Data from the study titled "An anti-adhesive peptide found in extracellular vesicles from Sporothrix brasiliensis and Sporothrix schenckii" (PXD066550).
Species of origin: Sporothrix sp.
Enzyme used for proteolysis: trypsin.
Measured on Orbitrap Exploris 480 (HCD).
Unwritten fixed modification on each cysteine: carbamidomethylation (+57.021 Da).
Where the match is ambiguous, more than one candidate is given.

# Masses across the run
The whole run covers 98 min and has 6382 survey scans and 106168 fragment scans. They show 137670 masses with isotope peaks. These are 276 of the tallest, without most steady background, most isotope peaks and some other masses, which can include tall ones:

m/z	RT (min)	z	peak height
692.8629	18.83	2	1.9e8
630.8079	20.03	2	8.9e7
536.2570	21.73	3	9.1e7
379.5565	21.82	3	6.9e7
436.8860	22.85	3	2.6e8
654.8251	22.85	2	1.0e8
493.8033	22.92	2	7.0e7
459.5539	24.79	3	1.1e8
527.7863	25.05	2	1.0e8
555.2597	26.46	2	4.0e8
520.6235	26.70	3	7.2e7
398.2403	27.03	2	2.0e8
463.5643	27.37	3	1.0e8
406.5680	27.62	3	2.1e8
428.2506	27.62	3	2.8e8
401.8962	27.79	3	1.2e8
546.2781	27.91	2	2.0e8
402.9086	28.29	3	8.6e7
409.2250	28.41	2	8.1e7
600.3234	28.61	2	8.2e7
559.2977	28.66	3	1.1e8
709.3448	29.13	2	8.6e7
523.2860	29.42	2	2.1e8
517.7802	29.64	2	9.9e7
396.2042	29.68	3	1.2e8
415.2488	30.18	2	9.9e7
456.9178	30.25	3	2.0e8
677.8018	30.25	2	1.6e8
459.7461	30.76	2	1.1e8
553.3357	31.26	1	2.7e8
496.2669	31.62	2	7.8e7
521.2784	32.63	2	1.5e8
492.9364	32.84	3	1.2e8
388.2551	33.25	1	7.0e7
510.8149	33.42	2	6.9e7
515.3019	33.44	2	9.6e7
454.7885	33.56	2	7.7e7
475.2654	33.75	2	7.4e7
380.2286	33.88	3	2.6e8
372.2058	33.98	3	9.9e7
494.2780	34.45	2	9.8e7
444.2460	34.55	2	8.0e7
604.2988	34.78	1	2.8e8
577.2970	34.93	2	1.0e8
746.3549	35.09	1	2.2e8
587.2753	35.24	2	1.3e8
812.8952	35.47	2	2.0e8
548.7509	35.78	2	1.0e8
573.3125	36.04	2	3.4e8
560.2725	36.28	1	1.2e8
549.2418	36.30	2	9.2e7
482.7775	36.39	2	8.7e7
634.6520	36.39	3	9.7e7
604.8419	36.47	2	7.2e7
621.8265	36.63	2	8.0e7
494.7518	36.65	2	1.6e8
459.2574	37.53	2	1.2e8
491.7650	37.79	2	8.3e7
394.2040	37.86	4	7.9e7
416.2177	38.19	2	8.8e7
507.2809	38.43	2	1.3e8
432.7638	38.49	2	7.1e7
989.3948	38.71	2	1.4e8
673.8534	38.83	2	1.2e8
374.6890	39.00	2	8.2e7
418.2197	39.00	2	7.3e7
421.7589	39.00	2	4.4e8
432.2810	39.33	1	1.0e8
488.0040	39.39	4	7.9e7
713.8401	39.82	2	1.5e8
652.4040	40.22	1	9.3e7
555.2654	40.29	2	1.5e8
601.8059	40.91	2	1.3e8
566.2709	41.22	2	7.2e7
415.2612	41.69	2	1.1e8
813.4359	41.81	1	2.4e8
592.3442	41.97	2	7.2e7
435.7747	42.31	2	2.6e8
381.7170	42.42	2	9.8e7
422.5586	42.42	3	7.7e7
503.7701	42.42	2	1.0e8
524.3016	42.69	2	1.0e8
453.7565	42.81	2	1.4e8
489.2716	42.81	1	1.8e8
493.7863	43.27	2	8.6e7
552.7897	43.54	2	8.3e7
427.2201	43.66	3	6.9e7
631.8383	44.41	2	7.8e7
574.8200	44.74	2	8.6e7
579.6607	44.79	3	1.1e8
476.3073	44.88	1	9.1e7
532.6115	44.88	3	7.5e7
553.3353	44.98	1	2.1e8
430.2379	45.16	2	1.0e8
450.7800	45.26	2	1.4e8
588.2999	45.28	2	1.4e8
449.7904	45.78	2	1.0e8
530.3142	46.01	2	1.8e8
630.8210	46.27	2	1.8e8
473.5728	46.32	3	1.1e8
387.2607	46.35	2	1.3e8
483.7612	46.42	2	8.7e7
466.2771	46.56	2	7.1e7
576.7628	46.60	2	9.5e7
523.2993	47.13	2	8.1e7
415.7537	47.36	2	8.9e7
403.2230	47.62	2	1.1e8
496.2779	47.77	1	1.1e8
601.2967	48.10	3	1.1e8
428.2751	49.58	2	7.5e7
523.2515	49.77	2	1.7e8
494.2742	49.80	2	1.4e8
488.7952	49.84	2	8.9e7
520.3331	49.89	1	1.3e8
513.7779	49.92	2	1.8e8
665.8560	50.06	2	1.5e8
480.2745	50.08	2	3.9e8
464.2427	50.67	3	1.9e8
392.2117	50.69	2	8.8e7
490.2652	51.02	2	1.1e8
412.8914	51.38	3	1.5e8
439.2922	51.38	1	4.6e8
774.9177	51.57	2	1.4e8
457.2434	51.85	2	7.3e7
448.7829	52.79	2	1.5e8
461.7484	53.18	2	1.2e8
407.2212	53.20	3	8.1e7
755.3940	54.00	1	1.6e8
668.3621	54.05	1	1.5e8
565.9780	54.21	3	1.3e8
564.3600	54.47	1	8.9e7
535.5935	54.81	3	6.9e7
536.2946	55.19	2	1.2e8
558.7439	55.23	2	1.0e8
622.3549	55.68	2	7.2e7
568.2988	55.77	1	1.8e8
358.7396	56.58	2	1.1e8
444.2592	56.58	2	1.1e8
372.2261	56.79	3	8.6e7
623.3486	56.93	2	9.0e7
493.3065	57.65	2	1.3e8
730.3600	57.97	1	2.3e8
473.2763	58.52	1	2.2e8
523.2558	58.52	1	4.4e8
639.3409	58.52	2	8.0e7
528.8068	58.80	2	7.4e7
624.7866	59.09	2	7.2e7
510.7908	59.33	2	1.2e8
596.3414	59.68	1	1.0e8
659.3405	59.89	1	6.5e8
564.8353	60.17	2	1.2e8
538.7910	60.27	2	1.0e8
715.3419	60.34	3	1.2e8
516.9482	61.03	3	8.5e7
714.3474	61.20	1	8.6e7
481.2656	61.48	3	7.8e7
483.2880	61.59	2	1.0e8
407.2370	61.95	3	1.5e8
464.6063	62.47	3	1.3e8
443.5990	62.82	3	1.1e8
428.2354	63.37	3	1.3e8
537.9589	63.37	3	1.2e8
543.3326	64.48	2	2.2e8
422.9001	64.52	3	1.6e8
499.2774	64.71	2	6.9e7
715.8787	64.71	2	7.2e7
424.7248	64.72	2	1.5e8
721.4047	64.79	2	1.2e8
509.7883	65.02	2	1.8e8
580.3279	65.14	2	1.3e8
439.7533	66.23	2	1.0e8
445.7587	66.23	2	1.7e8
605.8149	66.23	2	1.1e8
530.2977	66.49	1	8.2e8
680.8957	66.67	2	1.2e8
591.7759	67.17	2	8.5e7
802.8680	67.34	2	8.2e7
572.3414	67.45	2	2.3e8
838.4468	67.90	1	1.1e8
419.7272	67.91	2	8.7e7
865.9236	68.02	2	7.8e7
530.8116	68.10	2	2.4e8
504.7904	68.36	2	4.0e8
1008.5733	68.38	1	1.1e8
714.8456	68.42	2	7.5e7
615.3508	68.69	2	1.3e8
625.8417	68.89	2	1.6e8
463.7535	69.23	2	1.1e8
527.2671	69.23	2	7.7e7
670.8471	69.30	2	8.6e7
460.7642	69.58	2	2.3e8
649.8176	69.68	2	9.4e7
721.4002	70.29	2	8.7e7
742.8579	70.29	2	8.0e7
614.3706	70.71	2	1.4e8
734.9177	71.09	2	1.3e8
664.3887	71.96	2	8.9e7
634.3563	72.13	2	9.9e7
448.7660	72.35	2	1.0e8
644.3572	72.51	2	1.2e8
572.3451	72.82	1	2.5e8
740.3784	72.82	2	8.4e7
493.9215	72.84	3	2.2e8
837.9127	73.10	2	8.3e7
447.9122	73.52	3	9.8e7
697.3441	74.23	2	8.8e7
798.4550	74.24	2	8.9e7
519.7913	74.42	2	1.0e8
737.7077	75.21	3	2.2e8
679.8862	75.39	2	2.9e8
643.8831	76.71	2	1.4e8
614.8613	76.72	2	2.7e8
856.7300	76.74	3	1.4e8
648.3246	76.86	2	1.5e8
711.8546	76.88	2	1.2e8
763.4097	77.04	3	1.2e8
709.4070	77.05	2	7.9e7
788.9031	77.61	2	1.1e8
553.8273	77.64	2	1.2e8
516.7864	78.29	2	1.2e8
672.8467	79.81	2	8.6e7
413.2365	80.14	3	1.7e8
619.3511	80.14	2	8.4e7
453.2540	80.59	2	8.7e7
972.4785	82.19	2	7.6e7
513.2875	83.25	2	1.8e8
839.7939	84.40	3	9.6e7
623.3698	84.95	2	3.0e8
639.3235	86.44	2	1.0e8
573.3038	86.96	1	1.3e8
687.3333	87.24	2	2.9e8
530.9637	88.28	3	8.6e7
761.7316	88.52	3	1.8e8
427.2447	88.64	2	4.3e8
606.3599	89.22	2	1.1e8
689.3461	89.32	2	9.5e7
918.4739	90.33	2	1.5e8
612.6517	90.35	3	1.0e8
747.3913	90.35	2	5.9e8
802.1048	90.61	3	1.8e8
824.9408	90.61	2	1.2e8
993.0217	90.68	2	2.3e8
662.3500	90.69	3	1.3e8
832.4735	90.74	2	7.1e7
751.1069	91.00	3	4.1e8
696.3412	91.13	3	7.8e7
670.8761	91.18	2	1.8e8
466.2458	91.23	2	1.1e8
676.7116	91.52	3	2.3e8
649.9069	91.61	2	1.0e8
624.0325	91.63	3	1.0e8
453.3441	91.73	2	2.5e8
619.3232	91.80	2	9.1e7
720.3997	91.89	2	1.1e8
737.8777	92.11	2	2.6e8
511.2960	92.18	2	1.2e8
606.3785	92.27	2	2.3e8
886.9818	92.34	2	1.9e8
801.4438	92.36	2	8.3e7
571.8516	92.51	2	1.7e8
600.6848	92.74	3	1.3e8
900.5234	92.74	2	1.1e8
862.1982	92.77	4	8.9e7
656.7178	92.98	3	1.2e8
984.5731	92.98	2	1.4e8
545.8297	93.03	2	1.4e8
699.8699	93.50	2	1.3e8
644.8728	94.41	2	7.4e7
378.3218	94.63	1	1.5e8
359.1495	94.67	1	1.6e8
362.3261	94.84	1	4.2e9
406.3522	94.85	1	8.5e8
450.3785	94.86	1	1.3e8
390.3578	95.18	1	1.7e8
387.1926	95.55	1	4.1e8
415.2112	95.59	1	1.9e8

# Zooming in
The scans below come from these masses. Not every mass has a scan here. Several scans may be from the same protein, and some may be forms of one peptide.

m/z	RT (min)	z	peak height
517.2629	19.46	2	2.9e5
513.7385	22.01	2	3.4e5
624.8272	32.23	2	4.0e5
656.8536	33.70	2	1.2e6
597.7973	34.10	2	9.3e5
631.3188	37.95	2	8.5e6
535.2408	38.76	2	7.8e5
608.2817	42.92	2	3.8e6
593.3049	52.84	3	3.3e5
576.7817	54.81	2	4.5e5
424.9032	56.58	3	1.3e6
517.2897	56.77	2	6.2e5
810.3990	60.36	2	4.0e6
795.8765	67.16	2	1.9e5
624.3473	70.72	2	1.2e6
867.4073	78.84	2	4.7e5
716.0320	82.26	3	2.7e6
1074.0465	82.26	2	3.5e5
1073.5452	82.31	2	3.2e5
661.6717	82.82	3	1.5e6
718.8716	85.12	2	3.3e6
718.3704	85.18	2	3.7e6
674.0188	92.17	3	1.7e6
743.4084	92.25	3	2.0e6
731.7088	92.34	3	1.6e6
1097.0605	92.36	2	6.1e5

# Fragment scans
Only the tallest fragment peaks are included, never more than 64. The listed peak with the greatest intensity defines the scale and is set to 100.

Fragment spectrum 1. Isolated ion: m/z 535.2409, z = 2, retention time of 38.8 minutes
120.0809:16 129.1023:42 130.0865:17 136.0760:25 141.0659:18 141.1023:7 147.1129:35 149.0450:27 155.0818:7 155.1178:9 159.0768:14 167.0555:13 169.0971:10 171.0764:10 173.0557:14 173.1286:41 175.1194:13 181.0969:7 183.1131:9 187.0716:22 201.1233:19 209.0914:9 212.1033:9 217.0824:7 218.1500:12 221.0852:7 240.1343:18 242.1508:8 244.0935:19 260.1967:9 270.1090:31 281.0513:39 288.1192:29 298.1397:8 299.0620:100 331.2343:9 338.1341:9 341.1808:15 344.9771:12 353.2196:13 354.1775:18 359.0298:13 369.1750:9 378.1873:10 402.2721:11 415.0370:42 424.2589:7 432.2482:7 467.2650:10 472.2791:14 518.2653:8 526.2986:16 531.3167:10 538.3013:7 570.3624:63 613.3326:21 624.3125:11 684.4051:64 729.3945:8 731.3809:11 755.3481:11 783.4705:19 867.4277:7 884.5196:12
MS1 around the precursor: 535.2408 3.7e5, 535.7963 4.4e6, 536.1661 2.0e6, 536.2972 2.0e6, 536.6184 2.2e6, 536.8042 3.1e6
Likeliest peptide: (+43.01)-EAAMATYNR [40%]; else something unlisted [60%]
Source protein: Dihydrolipoyl dehydrogenase (LPD1, A0ABP0CV35, Sporothrix eucalyptigena), if the peptide is right
Fragment ions:
m/z 136.0760: Y immonium
m/z 173.0557: b1
m/z 175.1194: y1
m/z 244.0935: b2
m/z 369.1750: y6-H2O 2+
m/z 624.3125: y5
m/z 755.3481: y6

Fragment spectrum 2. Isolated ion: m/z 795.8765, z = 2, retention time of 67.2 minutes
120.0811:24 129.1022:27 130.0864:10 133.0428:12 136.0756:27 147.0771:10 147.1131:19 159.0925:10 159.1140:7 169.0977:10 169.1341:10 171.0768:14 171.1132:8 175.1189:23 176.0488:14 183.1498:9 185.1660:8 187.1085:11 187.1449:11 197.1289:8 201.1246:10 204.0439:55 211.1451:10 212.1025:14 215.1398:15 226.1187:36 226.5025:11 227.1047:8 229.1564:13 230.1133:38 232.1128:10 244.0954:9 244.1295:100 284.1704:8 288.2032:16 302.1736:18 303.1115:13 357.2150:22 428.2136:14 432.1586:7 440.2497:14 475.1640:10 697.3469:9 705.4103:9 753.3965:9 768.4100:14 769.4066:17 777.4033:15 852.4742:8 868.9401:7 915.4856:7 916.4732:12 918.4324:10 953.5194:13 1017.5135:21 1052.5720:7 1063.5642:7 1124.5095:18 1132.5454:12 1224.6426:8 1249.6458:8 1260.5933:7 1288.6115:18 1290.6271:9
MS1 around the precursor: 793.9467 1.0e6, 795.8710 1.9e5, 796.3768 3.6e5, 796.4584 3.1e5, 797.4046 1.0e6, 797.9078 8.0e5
Likeliest peptide: (+43.01)-CVGDVTFGPM(+15.99)LAHK [90%]
Source protein: Dihydrolipoyl dehydrogenase (LPD1, A0ABP0CV35, Sporothrix eucalyptigena)
Fragment ions:
m/z 120.0811: F immonium
m/z 129.1022: y1-H2O
m/z 130.0864: y1-NH3
m/z 133.0428: C(cam) immonium
m/z 147.1131: y1
m/z 176.0488: a1
m/z 204.0439: b1
m/z 284.1704: y2
m/z 303.1115: b2
m/z 475.1640: b4
m/z 769.4066: y7
m/z 852.4742: y8-CH4SO
m/z 916.4732: y8
m/z 953.5194: y9-CH4SO
m/z 1017.5135: y9
m/z 1224.6426: y12-CH4SO
m/z 1288.6115: y12

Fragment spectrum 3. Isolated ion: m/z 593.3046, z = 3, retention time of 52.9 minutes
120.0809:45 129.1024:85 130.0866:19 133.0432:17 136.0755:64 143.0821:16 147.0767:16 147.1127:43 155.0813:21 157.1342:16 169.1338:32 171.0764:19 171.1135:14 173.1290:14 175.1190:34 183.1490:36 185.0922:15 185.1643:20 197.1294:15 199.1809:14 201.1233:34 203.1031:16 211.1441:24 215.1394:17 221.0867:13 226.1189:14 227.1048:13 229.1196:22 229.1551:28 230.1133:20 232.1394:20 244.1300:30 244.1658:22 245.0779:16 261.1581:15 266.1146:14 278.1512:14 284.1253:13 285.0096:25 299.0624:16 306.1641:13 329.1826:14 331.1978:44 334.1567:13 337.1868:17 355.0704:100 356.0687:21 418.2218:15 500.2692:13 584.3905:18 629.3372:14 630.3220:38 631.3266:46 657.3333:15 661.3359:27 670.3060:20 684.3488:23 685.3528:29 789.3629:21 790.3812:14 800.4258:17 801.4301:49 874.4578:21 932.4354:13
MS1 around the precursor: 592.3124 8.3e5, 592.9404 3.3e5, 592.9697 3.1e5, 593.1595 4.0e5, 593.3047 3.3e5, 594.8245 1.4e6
Likeliest peptide: RGSLGGTCLNVGCIPSK at M+2 [90%]
Source protein: Dihydrolipoyl dehydrogenase (LPD1, A0ABP0CV35, Sporothrix eucalyptigena)
Fragment ions:
m/z 129.1024: y1-H2O
m/z 130.0866: y1-NH3
m/z 133.0432: C(cam) immonium
m/z 147.1127: y1
m/z 306.1641: b7-H2O 2+
m/z 331.1978: y3
m/z 629.3372: b7
m/z 661.3359: y6
m/z 789.3629: b8

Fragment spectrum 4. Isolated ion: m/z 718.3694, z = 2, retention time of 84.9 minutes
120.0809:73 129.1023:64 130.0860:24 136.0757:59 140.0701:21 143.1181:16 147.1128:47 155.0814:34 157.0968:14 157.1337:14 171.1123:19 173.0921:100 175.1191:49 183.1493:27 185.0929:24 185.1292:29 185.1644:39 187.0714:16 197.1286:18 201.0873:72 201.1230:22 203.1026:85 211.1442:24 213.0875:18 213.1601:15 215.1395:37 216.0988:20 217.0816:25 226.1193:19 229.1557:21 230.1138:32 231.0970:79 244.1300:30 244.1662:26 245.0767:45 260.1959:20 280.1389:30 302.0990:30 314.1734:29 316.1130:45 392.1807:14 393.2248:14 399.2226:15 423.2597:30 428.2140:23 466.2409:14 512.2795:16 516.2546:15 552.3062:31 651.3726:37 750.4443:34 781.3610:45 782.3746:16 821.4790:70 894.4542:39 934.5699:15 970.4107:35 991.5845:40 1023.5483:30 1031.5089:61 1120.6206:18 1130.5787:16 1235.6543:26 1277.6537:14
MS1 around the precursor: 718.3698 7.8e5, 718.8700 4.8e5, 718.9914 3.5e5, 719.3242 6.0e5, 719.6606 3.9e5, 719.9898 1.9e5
Likeliest peptide: AEDEGLAVVEYLK [99%]
Source protein: Dihydrolipoyl dehydrogenase (LPD1, A0ABP0CV35, Sporothrix eucalyptigena)
Fragment ions:
m/z 129.1023: y1-H2O
m/z 130.0860: y1-NH3
m/z 136.0757: Y immonium
m/z 147.1128: y1
m/z 173.0921: a2
m/z 201.0873: b2
m/z 260.1959: y2
m/z 302.0990: int DEG
m/z 316.1130: b3
m/z 392.1807: int VEY
m/z 399.2226: int AVVE
m/z 423.2597: y3
m/z 552.3062: y4
m/z 651.3726: y5
m/z 750.4443: y6
m/z 821.4790: y7
m/z 934.5699: y8
m/z 991.5845: y9
m/z 1120.6206: y10
m/z 1235.6543: y11

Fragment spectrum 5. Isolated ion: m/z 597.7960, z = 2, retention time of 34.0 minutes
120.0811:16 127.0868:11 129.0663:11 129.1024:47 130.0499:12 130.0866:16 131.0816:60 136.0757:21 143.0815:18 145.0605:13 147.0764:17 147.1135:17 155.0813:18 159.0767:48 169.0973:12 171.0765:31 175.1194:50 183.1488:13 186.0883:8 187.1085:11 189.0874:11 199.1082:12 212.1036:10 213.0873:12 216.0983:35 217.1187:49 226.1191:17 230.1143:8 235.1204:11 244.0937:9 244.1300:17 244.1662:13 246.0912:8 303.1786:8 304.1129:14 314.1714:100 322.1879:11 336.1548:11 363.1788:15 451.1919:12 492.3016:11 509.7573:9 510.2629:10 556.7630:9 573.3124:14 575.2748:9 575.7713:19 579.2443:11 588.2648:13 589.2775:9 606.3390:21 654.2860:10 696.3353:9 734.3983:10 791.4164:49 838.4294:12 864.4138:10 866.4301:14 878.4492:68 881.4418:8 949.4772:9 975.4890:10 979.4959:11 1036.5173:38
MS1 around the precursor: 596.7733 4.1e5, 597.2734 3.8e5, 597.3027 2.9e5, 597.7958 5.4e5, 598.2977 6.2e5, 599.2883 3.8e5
Likeliest peptide: SAGTSGQNGLFR [99%]
Source protein: 3-phytase (SEUCBS140593_005890, A0ABP0C098, Sporothrix eucalyptigena)
Fragment ions:
m/z 120.0811: F immonium
m/z 131.0816: a2
m/z 159.0767: b2
m/z 175.1194: y1
m/z 212.1036: int AGT-H2O
m/z 216.0983: b3
m/z 230.1143: int AGT
m/z 322.1879: y2
m/z 509.7573: y10-H2O 2+
m/z 510.2629: y10-H2O 2+ M+1
m/z 606.3390: y5
m/z 734.3983: y6
m/z 791.4164: y7
m/z 878.4492: y8
m/z 979.4959: y9
m/z 1036.5173: y10

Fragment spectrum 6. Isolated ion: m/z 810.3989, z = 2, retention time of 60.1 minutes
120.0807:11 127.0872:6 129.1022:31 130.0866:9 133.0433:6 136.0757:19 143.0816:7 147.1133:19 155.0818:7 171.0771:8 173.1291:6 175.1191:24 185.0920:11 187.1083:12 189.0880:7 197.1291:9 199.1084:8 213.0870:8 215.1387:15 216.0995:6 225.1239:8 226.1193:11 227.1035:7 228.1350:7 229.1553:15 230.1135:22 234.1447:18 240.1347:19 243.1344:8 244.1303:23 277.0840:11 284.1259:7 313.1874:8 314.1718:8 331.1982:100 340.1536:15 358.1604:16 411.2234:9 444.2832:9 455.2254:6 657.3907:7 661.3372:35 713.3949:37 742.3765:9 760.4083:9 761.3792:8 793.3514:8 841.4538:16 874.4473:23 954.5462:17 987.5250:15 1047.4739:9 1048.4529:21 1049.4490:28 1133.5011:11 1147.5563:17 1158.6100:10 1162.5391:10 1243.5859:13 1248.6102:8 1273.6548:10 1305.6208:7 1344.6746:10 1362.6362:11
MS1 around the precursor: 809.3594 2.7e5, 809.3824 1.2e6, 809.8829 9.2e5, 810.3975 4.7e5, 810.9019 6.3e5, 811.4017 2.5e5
Likeliest peptide: GSLGGTCLNVGCIPSK [99%]
Source protein: Dihydrolipoyl dehydrogenase (LPD1, A0ABP0CV35, Sporothrix eucalyptigena)
Fragment ions:
m/z 129.1022: y1-H2O
m/z 130.0866: y1-NH3
m/z 133.0433: C(cam) immonium
m/z 147.1133: y1
m/z 216.0995: int GGT
m/z 228.1350: int LGG
m/z 234.1447: y2
m/z 240.1347: b3-H2O
m/z 313.1874: y3-H2O
m/z 314.1718: y3-NH3
m/z 331.1982: y3
m/z 444.2832: y4
m/z 455.2254: b6-H2O
m/z 661.3372: y6
m/z 760.4083: y7
m/z 874.4473: y8
m/z 987.5250: y9
m/z 1147.5563: y10
m/z 1248.6102: y11
m/z 1305.6208: y12
m/z 1362.6362: y13

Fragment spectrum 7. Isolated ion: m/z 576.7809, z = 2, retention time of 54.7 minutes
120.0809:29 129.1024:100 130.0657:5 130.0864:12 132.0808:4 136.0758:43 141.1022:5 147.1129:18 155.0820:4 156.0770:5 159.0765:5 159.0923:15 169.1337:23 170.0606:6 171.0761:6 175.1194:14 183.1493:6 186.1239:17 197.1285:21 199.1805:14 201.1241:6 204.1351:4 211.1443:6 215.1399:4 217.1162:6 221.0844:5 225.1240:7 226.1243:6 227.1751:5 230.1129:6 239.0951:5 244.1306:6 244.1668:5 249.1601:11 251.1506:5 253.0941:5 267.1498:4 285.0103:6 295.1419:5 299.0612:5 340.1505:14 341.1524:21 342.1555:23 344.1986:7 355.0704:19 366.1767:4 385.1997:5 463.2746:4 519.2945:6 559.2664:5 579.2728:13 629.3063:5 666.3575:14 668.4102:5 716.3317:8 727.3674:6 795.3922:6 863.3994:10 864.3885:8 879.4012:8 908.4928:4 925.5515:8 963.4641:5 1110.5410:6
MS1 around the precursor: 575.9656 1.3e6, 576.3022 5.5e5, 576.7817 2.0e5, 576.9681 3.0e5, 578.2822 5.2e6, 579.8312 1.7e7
Likeliest peptide: EDLEFSVGTR [90%]
Source protein: Chitin synthase export chaperone (CHS7, A0ABP0CJJ5, Sporothrix eucalyptigena)
Fragment ions:
m/z 120.0809: F immonium
m/z 175.1194: y1
m/z 340.1505: b3-H2O
m/z 519.2945: y5
m/z 666.3575: y6
m/z 795.3922: y7
m/z 908.4928: y8

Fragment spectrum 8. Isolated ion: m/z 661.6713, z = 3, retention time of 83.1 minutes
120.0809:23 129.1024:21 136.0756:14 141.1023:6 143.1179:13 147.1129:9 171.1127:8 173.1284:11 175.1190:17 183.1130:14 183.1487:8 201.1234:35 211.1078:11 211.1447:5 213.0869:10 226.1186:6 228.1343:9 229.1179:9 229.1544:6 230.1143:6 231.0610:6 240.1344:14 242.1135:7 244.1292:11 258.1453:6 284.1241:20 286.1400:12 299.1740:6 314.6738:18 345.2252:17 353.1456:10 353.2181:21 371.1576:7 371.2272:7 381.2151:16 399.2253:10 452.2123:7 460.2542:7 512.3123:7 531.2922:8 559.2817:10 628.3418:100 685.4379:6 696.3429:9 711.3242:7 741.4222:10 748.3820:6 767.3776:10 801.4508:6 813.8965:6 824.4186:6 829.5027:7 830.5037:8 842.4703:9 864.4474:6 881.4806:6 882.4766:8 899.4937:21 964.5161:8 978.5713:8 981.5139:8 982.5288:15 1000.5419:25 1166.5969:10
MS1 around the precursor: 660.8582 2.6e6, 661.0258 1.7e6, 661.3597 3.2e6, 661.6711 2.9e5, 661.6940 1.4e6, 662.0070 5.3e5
Likeliest peptide: LSGVMDTINATLAHGPETR [99%]
Source protein: 3-phytase (SEUCBS140593_005890, A0ABP0C098, Sporothrix eucalyptigena)
Fragment ions:
m/z 173.1284: a2
m/z 175.1190: y1
m/z 183.1130: b2-H2O
m/z 201.1234: b2
m/z 226.1186: int SGV-H2O
m/z 240.1344: b3-H2O
m/z 244.1292: int SGV
m/z 258.1453: b3
m/z 284.1241: int GPE
m/z 299.1740: int INA
m/z 559.2817: y5
m/z 696.3429: y6
m/z 748.3820: y14 2+
m/z 767.3776: y7
m/z 813.8965: y15 2+
m/z 981.5139: y9
m/z 1166.5969: y11

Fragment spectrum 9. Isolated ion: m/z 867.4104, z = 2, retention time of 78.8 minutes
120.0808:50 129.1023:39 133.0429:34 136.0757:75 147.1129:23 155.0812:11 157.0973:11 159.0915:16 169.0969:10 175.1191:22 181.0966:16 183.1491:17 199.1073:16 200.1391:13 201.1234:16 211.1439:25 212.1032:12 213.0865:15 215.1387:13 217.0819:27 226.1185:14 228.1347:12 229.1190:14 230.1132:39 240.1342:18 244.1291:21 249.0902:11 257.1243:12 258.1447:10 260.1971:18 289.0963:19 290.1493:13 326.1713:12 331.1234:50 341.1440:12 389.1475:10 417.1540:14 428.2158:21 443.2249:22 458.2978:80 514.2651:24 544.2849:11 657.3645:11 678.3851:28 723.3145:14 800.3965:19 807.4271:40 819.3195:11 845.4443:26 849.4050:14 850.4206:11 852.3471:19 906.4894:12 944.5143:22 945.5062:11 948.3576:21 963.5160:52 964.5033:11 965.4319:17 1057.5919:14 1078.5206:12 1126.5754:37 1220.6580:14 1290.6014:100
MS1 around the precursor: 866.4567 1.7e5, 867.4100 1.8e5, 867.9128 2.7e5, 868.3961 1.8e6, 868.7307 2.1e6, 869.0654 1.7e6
Likeliest peptide: SENLPDLIEECTSAR [90%]
Source protein: Calmodulin-dependent protein kinase cmk2 (CMK2, A0ABP0CAP3, Sporothrix eucalyptigena)
Fragment ions:
m/z 133.0429: C(cam) immonium
m/z 175.1191: y1
m/z 217.0819: b2
m/z 331.1234: b3
m/z 723.3145: y6
m/z 852.3471: y7
m/z 965.4319: y8
m/z 1078.5206: y9
m/z 1290.6014: y11

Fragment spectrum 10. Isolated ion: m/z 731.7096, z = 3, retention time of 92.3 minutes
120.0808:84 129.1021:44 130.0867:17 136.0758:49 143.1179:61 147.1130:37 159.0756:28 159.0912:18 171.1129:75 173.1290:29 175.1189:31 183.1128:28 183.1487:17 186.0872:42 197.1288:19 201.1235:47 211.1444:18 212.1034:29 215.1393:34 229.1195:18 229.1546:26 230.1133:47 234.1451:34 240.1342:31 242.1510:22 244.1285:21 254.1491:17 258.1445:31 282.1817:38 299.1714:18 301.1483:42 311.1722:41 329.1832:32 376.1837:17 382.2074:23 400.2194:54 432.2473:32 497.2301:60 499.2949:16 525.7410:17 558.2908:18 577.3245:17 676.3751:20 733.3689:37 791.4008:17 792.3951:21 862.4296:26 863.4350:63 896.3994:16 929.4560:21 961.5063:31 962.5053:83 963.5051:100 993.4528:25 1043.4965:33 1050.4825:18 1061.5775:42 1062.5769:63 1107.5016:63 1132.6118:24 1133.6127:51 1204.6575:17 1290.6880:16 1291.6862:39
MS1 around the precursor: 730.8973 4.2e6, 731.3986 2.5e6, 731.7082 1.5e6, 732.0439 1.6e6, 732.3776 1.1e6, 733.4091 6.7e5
Likeliest peptide: VTVVEFLGQIGGPGM(+15.99)DTEISK [90%]
Source protein: a variant or close relative of Dihydrolipoyl dehydrogenase (LPD1, A0ABP0CV35, Sporothrix eucalyptigena)
Fragment ions:
m/z 120.0808: F immonium
m/z 129.1021: y1-H2O
m/z 130.0867: y1-NH3
m/z 147.1130: y1
m/z 173.1290: a2
m/z 183.1128: b2-H2O
m/z 201.1235: b2
m/z 212.1034: int GGP
m/z 234.1451: y2
m/z 282.1817: b3-H2O
m/z 299.1714: int LGQ
m/z 497.2301: y9 2+
m/z 525.7410: y10 2+
m/z 577.3245: y5
m/z 896.3994: y8
m/z 929.4560: y9-CH4SO
m/z 993.4528: y9
m/z 1043.4965: y11-CH4SO
m/z 1050.4825: y10
m/z 1107.5016: y11

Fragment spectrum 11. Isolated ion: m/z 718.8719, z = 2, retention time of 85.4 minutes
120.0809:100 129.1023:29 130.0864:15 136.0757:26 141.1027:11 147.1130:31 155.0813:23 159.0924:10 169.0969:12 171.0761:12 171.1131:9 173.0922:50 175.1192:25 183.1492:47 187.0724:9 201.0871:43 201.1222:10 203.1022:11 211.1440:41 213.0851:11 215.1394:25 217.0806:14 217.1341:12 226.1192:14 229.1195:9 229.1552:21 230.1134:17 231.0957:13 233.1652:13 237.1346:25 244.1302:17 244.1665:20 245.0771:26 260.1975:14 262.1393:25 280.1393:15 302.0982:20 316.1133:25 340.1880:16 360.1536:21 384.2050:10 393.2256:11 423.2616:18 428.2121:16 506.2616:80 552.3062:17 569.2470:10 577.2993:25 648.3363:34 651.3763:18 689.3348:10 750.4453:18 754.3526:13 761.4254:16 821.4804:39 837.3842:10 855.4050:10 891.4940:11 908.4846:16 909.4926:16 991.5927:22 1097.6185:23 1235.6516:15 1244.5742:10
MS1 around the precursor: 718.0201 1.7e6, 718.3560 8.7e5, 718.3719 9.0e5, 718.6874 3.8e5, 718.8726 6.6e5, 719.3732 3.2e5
Likeliest peptide: AEDEGLAVVEYLK at M+1 [99%]
Source protein: Dihydrolipoyl dehydrogenase (LPD1, A0ABP0CV35, Sporothrix eucalyptigena)
Fragment ions:
m/z 129.1023: y1-H2O
m/z 130.0864: y1-NH3
m/z 136.0757: Y immonium
m/z 147.1130: y1
m/z 173.0922: a2
m/z 201.0871: b2
m/z 260.1975: y2
m/z 302.0982: int DEG
m/z 316.1133: b3
m/z 423.2616: y3
m/z 552.3062: y4
m/z 651.3763: y5
m/z 750.4453: y6
m/z 821.4804: y7
m/z 991.5927: y9
m/z 1235.6516: y11

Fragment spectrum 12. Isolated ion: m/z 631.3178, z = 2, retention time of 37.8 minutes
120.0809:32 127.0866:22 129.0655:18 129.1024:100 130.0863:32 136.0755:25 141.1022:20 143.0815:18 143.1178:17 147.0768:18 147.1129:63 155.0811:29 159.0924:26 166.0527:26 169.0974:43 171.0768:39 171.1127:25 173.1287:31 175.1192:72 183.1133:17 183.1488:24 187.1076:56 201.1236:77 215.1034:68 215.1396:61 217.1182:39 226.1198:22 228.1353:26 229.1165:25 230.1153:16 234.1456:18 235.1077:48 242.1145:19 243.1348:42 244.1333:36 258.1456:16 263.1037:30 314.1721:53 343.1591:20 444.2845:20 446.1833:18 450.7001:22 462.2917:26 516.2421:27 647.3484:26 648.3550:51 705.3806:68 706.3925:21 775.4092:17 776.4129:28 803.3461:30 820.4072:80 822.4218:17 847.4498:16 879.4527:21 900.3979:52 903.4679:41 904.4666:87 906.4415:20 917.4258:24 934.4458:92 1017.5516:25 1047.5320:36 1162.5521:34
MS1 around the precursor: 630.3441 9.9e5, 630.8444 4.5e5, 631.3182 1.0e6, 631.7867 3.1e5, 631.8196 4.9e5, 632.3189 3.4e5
Likeliest peptide: VDLNDGGETTLK [99%]
Source protein: Dihydrolipoyl dehydrogenase (LPD1, A0ABP0CV35, Sporothrix eucalyptigena)
Fragment ions:
m/z 129.1024: y1-H2O
m/z 130.0863: y1-NH3
m/z 147.1129: y1
m/z 187.1076: a2
m/z 215.1034: b2
m/z 343.1591: int DLN
m/z 444.2845: y4-H2O
m/z 462.2917: y4
m/z 648.3550: y6
m/z 705.3806: y7
m/z 820.4072: y8
m/z 917.4258: y9-NH3
m/z 934.4458: y9
m/z 1047.5320: y10
m/z 1162.5521: y11

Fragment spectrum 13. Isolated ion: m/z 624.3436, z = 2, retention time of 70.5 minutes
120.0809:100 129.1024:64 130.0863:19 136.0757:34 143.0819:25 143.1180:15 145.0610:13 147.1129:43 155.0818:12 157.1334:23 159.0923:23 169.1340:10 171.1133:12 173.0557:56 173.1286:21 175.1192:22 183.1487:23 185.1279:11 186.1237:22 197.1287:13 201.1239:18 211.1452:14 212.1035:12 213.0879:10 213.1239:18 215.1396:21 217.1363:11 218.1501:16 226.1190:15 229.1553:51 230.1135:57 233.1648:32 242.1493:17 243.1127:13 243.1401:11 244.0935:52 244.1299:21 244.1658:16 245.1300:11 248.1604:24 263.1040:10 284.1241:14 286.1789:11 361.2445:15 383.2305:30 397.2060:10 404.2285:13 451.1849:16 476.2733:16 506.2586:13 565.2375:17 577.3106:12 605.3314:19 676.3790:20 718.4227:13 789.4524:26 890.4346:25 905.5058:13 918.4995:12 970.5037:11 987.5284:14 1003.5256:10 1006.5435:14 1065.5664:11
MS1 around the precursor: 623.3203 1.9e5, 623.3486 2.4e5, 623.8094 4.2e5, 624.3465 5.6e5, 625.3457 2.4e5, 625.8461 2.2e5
Likeliest peptide: (+43.01)-VVTSTGALSLEK [40%]; else something unlisted [60%]
Source protein: Dihydrolipoyl dehydrogenase (LPD1, A0ABP0CV35, Sporothrix eucalyptigena), if the peptide is right
Fragment ions:
m/z 129.1024: y1-H2O
m/z 130.0863: y1-NH3
m/z 143.0819: b1
m/z 147.1129: y1
m/z 242.1493: b2
m/z 476.2733: y4
m/z 905.5058: y9
m/z 1006.5435: y10

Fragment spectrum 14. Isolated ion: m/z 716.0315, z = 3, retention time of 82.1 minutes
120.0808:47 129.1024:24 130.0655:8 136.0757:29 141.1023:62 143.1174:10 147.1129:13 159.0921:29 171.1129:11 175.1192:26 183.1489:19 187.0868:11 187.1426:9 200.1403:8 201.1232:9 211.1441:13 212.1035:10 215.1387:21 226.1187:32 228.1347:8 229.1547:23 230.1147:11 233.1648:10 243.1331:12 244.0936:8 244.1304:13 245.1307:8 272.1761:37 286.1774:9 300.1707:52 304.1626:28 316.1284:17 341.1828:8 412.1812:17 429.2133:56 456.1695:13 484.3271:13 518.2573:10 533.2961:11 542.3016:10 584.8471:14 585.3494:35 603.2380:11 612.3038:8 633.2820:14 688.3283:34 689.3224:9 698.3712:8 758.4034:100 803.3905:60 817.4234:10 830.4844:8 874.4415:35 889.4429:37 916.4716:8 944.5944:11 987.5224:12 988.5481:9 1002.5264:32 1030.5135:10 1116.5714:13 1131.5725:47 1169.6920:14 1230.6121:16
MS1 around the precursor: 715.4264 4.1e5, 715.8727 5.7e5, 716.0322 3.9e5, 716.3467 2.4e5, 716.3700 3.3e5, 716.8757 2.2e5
Likeliest peptide: RPYTEGLGLENIGLDVDER [99%]
Source protein: a variant or close relative of Dihydrolipoyl dehydrogenase (LPD1, A0ABP0CV35, Sporothrix eucalyptigena)
Fragment ions:
m/z 136.0757: Y immonium
m/z 175.1192: y1
m/z 228.1347: int GLG
m/z 304.1626: y2
m/z 429.2133: b8-NH3 2+
m/z 518.2573: y4
m/z 633.2820: y5
m/z 803.3905: y7
m/z 817.4234: b7
m/z 874.4415: b8
m/z 916.4716: y8
m/z 987.5224: b9
m/z 1030.5135: y9
m/z 1116.5714: b10
m/z 1230.6121: b11
Another precursor seems to contribute: IWELMPQADSIK, 2+, precursor 715.87. Ions: y1 147.1129, b2 300.1707, y5 533.2961, b4 542.3016, y7 758.4034, y8 889.4429, y9 1002.5264, y10 1131.5725

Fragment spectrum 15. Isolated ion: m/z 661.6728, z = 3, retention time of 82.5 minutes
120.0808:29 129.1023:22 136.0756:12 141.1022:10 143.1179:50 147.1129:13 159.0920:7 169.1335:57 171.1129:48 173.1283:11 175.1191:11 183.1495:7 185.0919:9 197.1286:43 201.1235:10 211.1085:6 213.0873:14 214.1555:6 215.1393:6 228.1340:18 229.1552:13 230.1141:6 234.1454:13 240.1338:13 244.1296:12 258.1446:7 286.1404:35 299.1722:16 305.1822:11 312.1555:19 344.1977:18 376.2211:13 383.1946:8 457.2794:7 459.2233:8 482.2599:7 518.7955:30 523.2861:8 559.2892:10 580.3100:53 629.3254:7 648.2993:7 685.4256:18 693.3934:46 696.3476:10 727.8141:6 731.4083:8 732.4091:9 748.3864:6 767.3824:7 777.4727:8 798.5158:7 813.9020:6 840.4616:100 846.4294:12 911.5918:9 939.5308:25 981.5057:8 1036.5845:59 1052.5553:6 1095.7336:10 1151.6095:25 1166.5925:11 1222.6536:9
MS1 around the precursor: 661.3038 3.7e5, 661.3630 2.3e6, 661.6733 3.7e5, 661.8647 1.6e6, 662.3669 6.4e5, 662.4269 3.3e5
The same precursor as scan 8. Shared peaks include that scan's y1, y5, y6, y7, y9, y11, y14 2+ and y15 2+.
Likeliest peptide: LSGVMDTINATLAHGPETR [90%]
Source protein: 3-phytase (SEUCBS140593_005890, A0ABP0C098, Sporothrix eucalyptigena)
Fragment ions:
m/z 173.1283: a2
m/z 175.1191: y1
m/z 201.1235: b2
m/z 240.1338: b3-H2O
m/z 258.1446: b3
m/z 482.2599: y9-H2O 2+
m/z 559.2892: y5
m/z 696.3476: y6
m/z 748.3864: y14 2+
m/z 767.3824: y7
m/z 813.9020: y15 2+
m/z 981.5057: y9
m/z 1052.5553: y10
m/z 1166.5925: y11
Another precursor seems to contribute: VADPVFLGFAASK, 2+, precursor 661.36. Ions: y1 147.1129, b2 171.1129, y2 234.1454, b3 286.1404, y3 305.1822, y4 376.2211, b4 383.1946, y5 523.2861, y6 580.3100, y7 693.3934, y8 840.4616, y9 939.5308, y10 1036.5845, y11 1151.6095, y12 1222.6536

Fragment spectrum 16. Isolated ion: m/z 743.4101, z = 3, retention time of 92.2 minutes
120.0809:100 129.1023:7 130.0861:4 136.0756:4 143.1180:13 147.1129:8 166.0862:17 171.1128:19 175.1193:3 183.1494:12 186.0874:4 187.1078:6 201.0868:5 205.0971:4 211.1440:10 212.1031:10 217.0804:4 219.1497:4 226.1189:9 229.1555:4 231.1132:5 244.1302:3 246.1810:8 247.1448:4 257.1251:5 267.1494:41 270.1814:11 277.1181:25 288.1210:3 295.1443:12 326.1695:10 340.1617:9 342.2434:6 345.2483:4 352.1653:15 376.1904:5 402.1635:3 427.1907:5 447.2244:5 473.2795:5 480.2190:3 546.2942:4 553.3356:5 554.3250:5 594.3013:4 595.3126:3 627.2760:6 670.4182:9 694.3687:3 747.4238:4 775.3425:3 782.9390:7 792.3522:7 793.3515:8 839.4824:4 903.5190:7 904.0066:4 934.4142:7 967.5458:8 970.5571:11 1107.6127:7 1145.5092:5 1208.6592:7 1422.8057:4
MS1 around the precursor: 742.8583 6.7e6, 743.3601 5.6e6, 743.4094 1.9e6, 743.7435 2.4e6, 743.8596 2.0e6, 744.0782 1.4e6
Likeliest peptide: FFGAGALAATLTHGAATPIDVVK [99%]
Source protein: Mitochondrial phosphate carrier protein (MIR1_1, A0ABP0DXP8, Sporothrix epigloea)
Fragment ions:
m/z 120.0809: F immonium
m/z 129.1023: y1-H2O
m/z 130.0861: y1-NH3
m/z 147.1129: y1
m/z 183.1494: int PI-CO
m/z 186.0874: int GAG
m/z 205.0971: int FG
m/z 211.1440: int PI
m/z 226.1189: int AAT-H2O
m/z 229.1555: y2-NH3
m/z 244.1302: int AAT
m/z 246.1810: y2
m/z 257.1251: int GAGA
m/z 267.1494: a2
m/z 295.1443: b2
m/z 326.1695: int PID
m/z 345.2483: y3
m/z 352.1653: b3
m/z 480.2190: b5
m/z 670.4182: y6
m/z 747.4238: y15 2+
m/z 782.9390: y16 2+
m/z 839.4824: y17 2+
m/z 903.5190: y19 2+
m/z 967.5458: y21 2+
m/z 970.5571: y10
m/z 1107.6127: y11
m/z 1208.6592: y12
m/z 1422.8057: y14

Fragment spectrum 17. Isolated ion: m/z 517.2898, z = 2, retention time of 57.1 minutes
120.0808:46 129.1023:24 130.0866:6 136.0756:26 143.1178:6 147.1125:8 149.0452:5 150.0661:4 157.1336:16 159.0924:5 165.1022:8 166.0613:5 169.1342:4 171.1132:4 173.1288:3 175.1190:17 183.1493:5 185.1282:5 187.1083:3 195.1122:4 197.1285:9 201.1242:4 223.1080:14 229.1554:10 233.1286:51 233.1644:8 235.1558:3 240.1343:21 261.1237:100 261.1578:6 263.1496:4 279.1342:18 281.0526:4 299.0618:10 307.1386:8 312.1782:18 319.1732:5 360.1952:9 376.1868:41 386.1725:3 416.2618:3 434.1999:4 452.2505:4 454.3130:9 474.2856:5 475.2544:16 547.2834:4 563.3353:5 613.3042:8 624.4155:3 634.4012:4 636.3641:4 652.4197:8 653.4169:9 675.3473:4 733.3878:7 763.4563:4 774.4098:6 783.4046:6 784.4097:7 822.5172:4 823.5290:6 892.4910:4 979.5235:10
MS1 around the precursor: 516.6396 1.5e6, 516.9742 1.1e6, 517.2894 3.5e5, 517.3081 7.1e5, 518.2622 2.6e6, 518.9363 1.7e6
Likeliest peptide: unidentified

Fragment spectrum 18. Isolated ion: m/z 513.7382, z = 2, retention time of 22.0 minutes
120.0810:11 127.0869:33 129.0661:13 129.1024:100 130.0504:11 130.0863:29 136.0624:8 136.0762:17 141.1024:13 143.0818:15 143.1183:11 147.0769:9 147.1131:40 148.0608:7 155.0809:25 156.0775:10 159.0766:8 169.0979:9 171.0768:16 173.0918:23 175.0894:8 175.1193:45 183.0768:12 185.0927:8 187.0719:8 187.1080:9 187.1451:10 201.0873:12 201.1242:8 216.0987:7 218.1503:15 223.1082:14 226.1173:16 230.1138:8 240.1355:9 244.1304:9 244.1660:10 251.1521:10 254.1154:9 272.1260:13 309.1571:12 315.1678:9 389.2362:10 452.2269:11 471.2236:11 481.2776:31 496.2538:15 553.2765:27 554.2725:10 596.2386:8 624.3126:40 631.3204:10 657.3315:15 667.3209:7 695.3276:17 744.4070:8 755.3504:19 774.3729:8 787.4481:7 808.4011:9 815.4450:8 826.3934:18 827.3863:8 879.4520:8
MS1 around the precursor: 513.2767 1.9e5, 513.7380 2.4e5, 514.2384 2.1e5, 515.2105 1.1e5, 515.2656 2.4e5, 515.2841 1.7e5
Likeliest peptide: EAAMATYNR [99%]
Source protein: Dihydrolipoyl dehydrogenase (LPD1, A0ABP0CV35, Sporothrix eucalyptigena)
Fragment ions:
m/z 136.0762: Y immonium
m/z 173.0918: a2
m/z 175.1193: y1
m/z 183.0768: b2-H2O
m/z 201.0873: b2
m/z 244.1304: a3
m/z 254.1154: b3-H2O
m/z 272.1260: b3
m/z 452.2269: y3
m/z 553.2765: y4
m/z 624.3126: y5
m/z 755.3504: y6
m/z 826.3934: y7

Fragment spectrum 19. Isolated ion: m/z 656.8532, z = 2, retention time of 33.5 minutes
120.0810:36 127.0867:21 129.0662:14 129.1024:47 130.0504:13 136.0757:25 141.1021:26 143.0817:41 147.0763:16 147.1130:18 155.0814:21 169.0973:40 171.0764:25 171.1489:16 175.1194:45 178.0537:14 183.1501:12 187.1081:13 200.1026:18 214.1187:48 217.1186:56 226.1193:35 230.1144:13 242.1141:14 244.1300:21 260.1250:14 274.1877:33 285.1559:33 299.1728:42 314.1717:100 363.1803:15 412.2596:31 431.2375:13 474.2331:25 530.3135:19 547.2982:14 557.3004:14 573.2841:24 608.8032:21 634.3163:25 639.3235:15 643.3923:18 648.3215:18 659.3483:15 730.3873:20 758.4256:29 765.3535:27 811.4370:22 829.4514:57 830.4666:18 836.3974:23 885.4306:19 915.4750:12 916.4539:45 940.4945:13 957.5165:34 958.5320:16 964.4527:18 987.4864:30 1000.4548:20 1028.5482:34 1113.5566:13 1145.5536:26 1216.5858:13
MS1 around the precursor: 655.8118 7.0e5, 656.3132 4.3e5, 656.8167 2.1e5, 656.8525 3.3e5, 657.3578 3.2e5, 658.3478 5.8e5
Likeliest peptide: AVNAAGAVIAAGDGR [50%]; else something unlisted [50%]
Source protein: Anaphase-promoting complex subunit Cut9 (cut9, A0ABP0BTF6, Sporothrix eucalyptigena), if the peptide is right
Fragment ions:
m/z 175.1194: y1
m/z 285.1559: b3
m/z 659.3483: y7
m/z 758.4256: y8
m/z 811.4370: y9-H2O
m/z 829.4514: y9
m/z 940.4945: y11-NH3
m/z 957.5165: y11
m/z 1028.5482: y12
Another precursor seems to contribute: FAQQAMGTSDVR, 2+, precursor 655.81. Ions: y2 274.1877, y6 634.3163, y7 765.3535, y8 836.3974, y9 964.4527

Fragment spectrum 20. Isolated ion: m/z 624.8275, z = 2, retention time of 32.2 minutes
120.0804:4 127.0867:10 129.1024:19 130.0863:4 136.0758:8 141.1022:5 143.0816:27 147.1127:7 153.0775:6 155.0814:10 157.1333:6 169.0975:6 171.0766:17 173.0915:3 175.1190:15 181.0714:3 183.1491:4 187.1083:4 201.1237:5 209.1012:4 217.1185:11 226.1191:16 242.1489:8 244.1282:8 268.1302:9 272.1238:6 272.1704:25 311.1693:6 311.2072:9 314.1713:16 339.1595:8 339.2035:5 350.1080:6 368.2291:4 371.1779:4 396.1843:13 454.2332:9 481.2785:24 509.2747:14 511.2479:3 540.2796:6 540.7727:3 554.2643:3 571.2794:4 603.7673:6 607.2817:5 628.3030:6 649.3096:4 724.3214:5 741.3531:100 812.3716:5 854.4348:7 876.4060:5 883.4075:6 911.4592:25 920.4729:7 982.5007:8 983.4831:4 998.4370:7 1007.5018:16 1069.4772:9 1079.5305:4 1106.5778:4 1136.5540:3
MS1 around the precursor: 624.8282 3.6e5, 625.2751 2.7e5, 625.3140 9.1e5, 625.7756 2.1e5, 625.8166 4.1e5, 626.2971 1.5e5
Likeliest peptide: (+43.01)-VVSGDTSGDKIK [40%]; else something unlisted [60%]
Source protein: Dihydrolipoyl dehydrogenase (LPD1, A0ABP0CV35, Sporothrix eucalyptigena), if the peptide is right
Fragment ions:
m/z 129.1024: y1-H2O
m/z 130.0863: y1-NH3
m/z 143.0816: b1
m/z 147.1127: y1
m/z 242.1489: b2
m/z 311.1693: b3-H2O
m/z 920.4729: y9
m/z 1007.5018: y10
m/z 1106.5778: y11

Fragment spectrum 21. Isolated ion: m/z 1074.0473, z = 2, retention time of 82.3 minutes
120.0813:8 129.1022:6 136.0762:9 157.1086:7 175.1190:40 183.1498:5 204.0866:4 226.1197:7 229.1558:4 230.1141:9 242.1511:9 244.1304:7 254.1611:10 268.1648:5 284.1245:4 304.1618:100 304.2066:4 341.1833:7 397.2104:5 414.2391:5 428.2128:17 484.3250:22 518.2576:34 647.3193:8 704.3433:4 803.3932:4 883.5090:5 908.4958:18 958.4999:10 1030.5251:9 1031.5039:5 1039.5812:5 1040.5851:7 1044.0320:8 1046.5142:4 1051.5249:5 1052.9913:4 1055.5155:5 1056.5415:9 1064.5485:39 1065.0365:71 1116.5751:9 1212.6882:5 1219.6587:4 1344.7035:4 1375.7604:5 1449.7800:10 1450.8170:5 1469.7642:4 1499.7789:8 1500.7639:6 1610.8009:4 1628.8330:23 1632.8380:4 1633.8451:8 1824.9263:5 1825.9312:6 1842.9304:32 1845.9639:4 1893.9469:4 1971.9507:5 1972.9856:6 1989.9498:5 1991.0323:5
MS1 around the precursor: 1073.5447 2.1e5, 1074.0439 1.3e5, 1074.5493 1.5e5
Likeliest peptide: RPYTEGLGLENIGLDVDER at M+1 [99%]
Source protein: a variant or close relative of Dihydrolipoyl dehydrogenase (LPD1, A0ABP0CV35, Sporothrix eucalyptigena)
Fragment ions:
m/z 136.0762: Y immonium
m/z 157.1086: y1-H2O
m/z 175.1190: y1
m/z 254.1611: b2
m/z 304.1618: y2
m/z 518.2576: y4
m/z 647.3193: b5
m/z 704.3433: b6
m/z 803.3932: y7
m/z 1030.5251: y9
m/z 1064.5485: parent-H2O 2+
m/z 1065.0365: parent-NH3 2+
m/z 1116.5751: b10
m/z 1499.7789: y14
m/z 1610.8009: b15-H2O
m/z 1628.8330: b15
m/z 1824.9263: b17-H2O
m/z 1825.9312: b17-NH3
m/z 1842.9304: b17
m/z 1971.9507: b18
m/z 1972.9856: y18-NH3
m/z 1989.9498: y18

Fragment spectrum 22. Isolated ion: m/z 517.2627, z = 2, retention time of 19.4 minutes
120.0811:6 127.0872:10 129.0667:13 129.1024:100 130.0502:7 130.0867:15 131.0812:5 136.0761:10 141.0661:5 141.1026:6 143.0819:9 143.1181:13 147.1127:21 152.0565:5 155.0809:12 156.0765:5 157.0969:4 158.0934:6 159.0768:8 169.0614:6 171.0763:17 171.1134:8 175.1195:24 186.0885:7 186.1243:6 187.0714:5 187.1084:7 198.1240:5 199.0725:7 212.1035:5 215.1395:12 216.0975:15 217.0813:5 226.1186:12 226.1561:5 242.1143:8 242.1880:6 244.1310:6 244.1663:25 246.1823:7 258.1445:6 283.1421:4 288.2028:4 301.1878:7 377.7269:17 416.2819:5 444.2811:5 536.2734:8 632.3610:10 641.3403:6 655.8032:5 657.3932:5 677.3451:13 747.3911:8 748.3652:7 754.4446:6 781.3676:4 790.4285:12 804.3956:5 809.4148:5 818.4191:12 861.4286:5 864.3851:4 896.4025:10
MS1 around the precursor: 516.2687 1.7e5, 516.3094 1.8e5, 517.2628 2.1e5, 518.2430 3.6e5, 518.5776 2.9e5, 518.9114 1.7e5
Likeliest peptide: TNADTDGIVK [99%]
Source protein: a variant or close relative of Dihydrolipoyl dehydrogenase (LPD1, A0ABP0CV35, Sporothrix eucalyptigena)
Fragment ions:
m/z 129.1024: y1-H2O
m/z 130.0867: y1-NH3
m/z 147.1127: y1
m/z 199.0725: b2-NH3
m/z 216.0975: b2
m/z 246.1823: y2
m/z 416.2819: y4
m/z 632.3610: y6
m/z 747.3911: y7
m/z 818.4191: y8

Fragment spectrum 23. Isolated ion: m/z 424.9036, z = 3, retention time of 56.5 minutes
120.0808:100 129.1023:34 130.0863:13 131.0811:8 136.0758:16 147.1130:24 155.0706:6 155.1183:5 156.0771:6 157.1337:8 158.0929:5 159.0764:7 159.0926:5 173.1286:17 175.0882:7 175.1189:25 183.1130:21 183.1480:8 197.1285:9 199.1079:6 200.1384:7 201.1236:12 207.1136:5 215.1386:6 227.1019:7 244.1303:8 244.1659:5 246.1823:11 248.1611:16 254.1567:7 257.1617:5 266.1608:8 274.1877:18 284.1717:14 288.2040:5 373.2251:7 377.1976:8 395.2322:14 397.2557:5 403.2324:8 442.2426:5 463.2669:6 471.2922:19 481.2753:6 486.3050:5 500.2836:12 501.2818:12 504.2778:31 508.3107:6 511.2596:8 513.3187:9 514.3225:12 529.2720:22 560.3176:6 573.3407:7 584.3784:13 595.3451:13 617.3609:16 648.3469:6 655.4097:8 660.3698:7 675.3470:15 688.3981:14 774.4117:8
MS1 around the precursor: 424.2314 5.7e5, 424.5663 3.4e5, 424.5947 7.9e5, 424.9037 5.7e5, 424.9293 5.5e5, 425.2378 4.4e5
Likeliest peptide: QVLSAVDYLHK [90%]
Source protein: Calmodulin-dependent protein kinase cmk2 (CMK2, A0ABP0CAP3, Sporothrix eucalyptigena)
Fragment ions:
m/z 129.1023: y1-H2O
m/z 130.0863: y1-NH3
m/z 136.0758: Y immonium
m/z 147.1130: y1
m/z 200.1384: a2
m/z 266.1608: y2-H2O
m/z 284.1717: y2
m/z 397.2557: y3
m/z 481.2753: b5-H2O
m/z 560.3176: y4
m/z 675.3470: y5
m/z 774.4117: y6

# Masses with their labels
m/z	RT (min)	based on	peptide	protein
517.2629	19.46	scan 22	TNADTDGIVK	a variant or close relative of LPD1
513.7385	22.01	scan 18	EAAMATYNR	LPD1
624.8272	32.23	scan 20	(+43.01)-VVSGDTSGDKIK (only a guess)	LPD1, if the peptide is right
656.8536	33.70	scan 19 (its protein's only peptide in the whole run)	AVNAAGAVIAAGDGR (uncertain)	cut9, if the peptide is right (rests on one peptide)
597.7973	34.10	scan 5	SAGTSGQNGLFR	3-phytase (A0ABP0C098)
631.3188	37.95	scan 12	VDLNDGGETTLK	LPD1
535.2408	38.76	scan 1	(+43.01)-EAAMATYNR (only a guess)	LPD1, if the peptide is right
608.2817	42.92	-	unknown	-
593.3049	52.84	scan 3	RGSLGGTCLNVGCIPSK at M+2	LPD1
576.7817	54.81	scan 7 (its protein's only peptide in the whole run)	EDLEFSVGTR	CHS7 (rests on one peptide)
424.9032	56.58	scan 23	QVLSAVDYLHK	CMK2
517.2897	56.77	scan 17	unknown	-
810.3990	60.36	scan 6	GSLGGTCLNVGCIPSK	LPD1
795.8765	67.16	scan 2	(+43.01)-CVGDVTFGPM(+15.99)LAHK	LPD1
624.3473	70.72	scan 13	(+43.01)-VVTSTGALSLEK (only a guess)	LPD1, if the peptide is right
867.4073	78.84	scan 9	SENLPDLIEECTSAR	CMK2
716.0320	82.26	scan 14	RPYTEGLGLENIGLDVDER	a variant or close relative of LPD1
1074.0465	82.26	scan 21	RPYTEGLGLENIGLDVDER at M+1	a variant or close relative of LPD1
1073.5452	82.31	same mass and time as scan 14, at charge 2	RPYTEGLGLENIGLDVDER	a variant or close relative of LPD1
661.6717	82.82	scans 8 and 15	LSGVMDTINATLAHGPETR	3-phytase (A0ABP0C098)
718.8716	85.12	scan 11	AEDEGLAVVEYLK at M+1	LPD1
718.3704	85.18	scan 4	AEDEGLAVVEYLK	LPD1
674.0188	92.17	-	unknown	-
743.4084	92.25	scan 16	FFGAGALAATLTHGAATPIDVVK	Mitochondrial phosphate carrier protein (A0ABP0DXP8)
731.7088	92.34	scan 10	VTVVEFLGQIGGPGM(+15.99)DTEISK	a variant or close relative of LPD1
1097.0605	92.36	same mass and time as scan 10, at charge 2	VTVVEFLGQIGGPGM(+15.99)DTEISK	a variant or close relative of LPD1

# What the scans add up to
- Scans 2, 3, 4, 6, 10, 11, 12, 14, 18, 21 and 22: 9 peptides of Dihydrolipoyl dehydrogenase (LPD1, A0ABP0CV35, Sporothrix eucalyptigena) or of its close relatives. Scans 1, 13 and 20 may belong here too.
- Scans 5, 8 and 15: 2 peptides of 3-phytase (SEUCBS140593_005890, A0ABP0C098, Sporothrix eucalyptigena). These scans cover residues 267-285 and 339-350 of its 516 residues.
- Scans 9 and 23: 2 peptides of Calmodulin-dependent protein kinase cmk2 (CMK2, A0ABP0CAP3, Sporothrix eucalyptigena). These scans cover residues 120-130 and 217-231 of its 397 residues.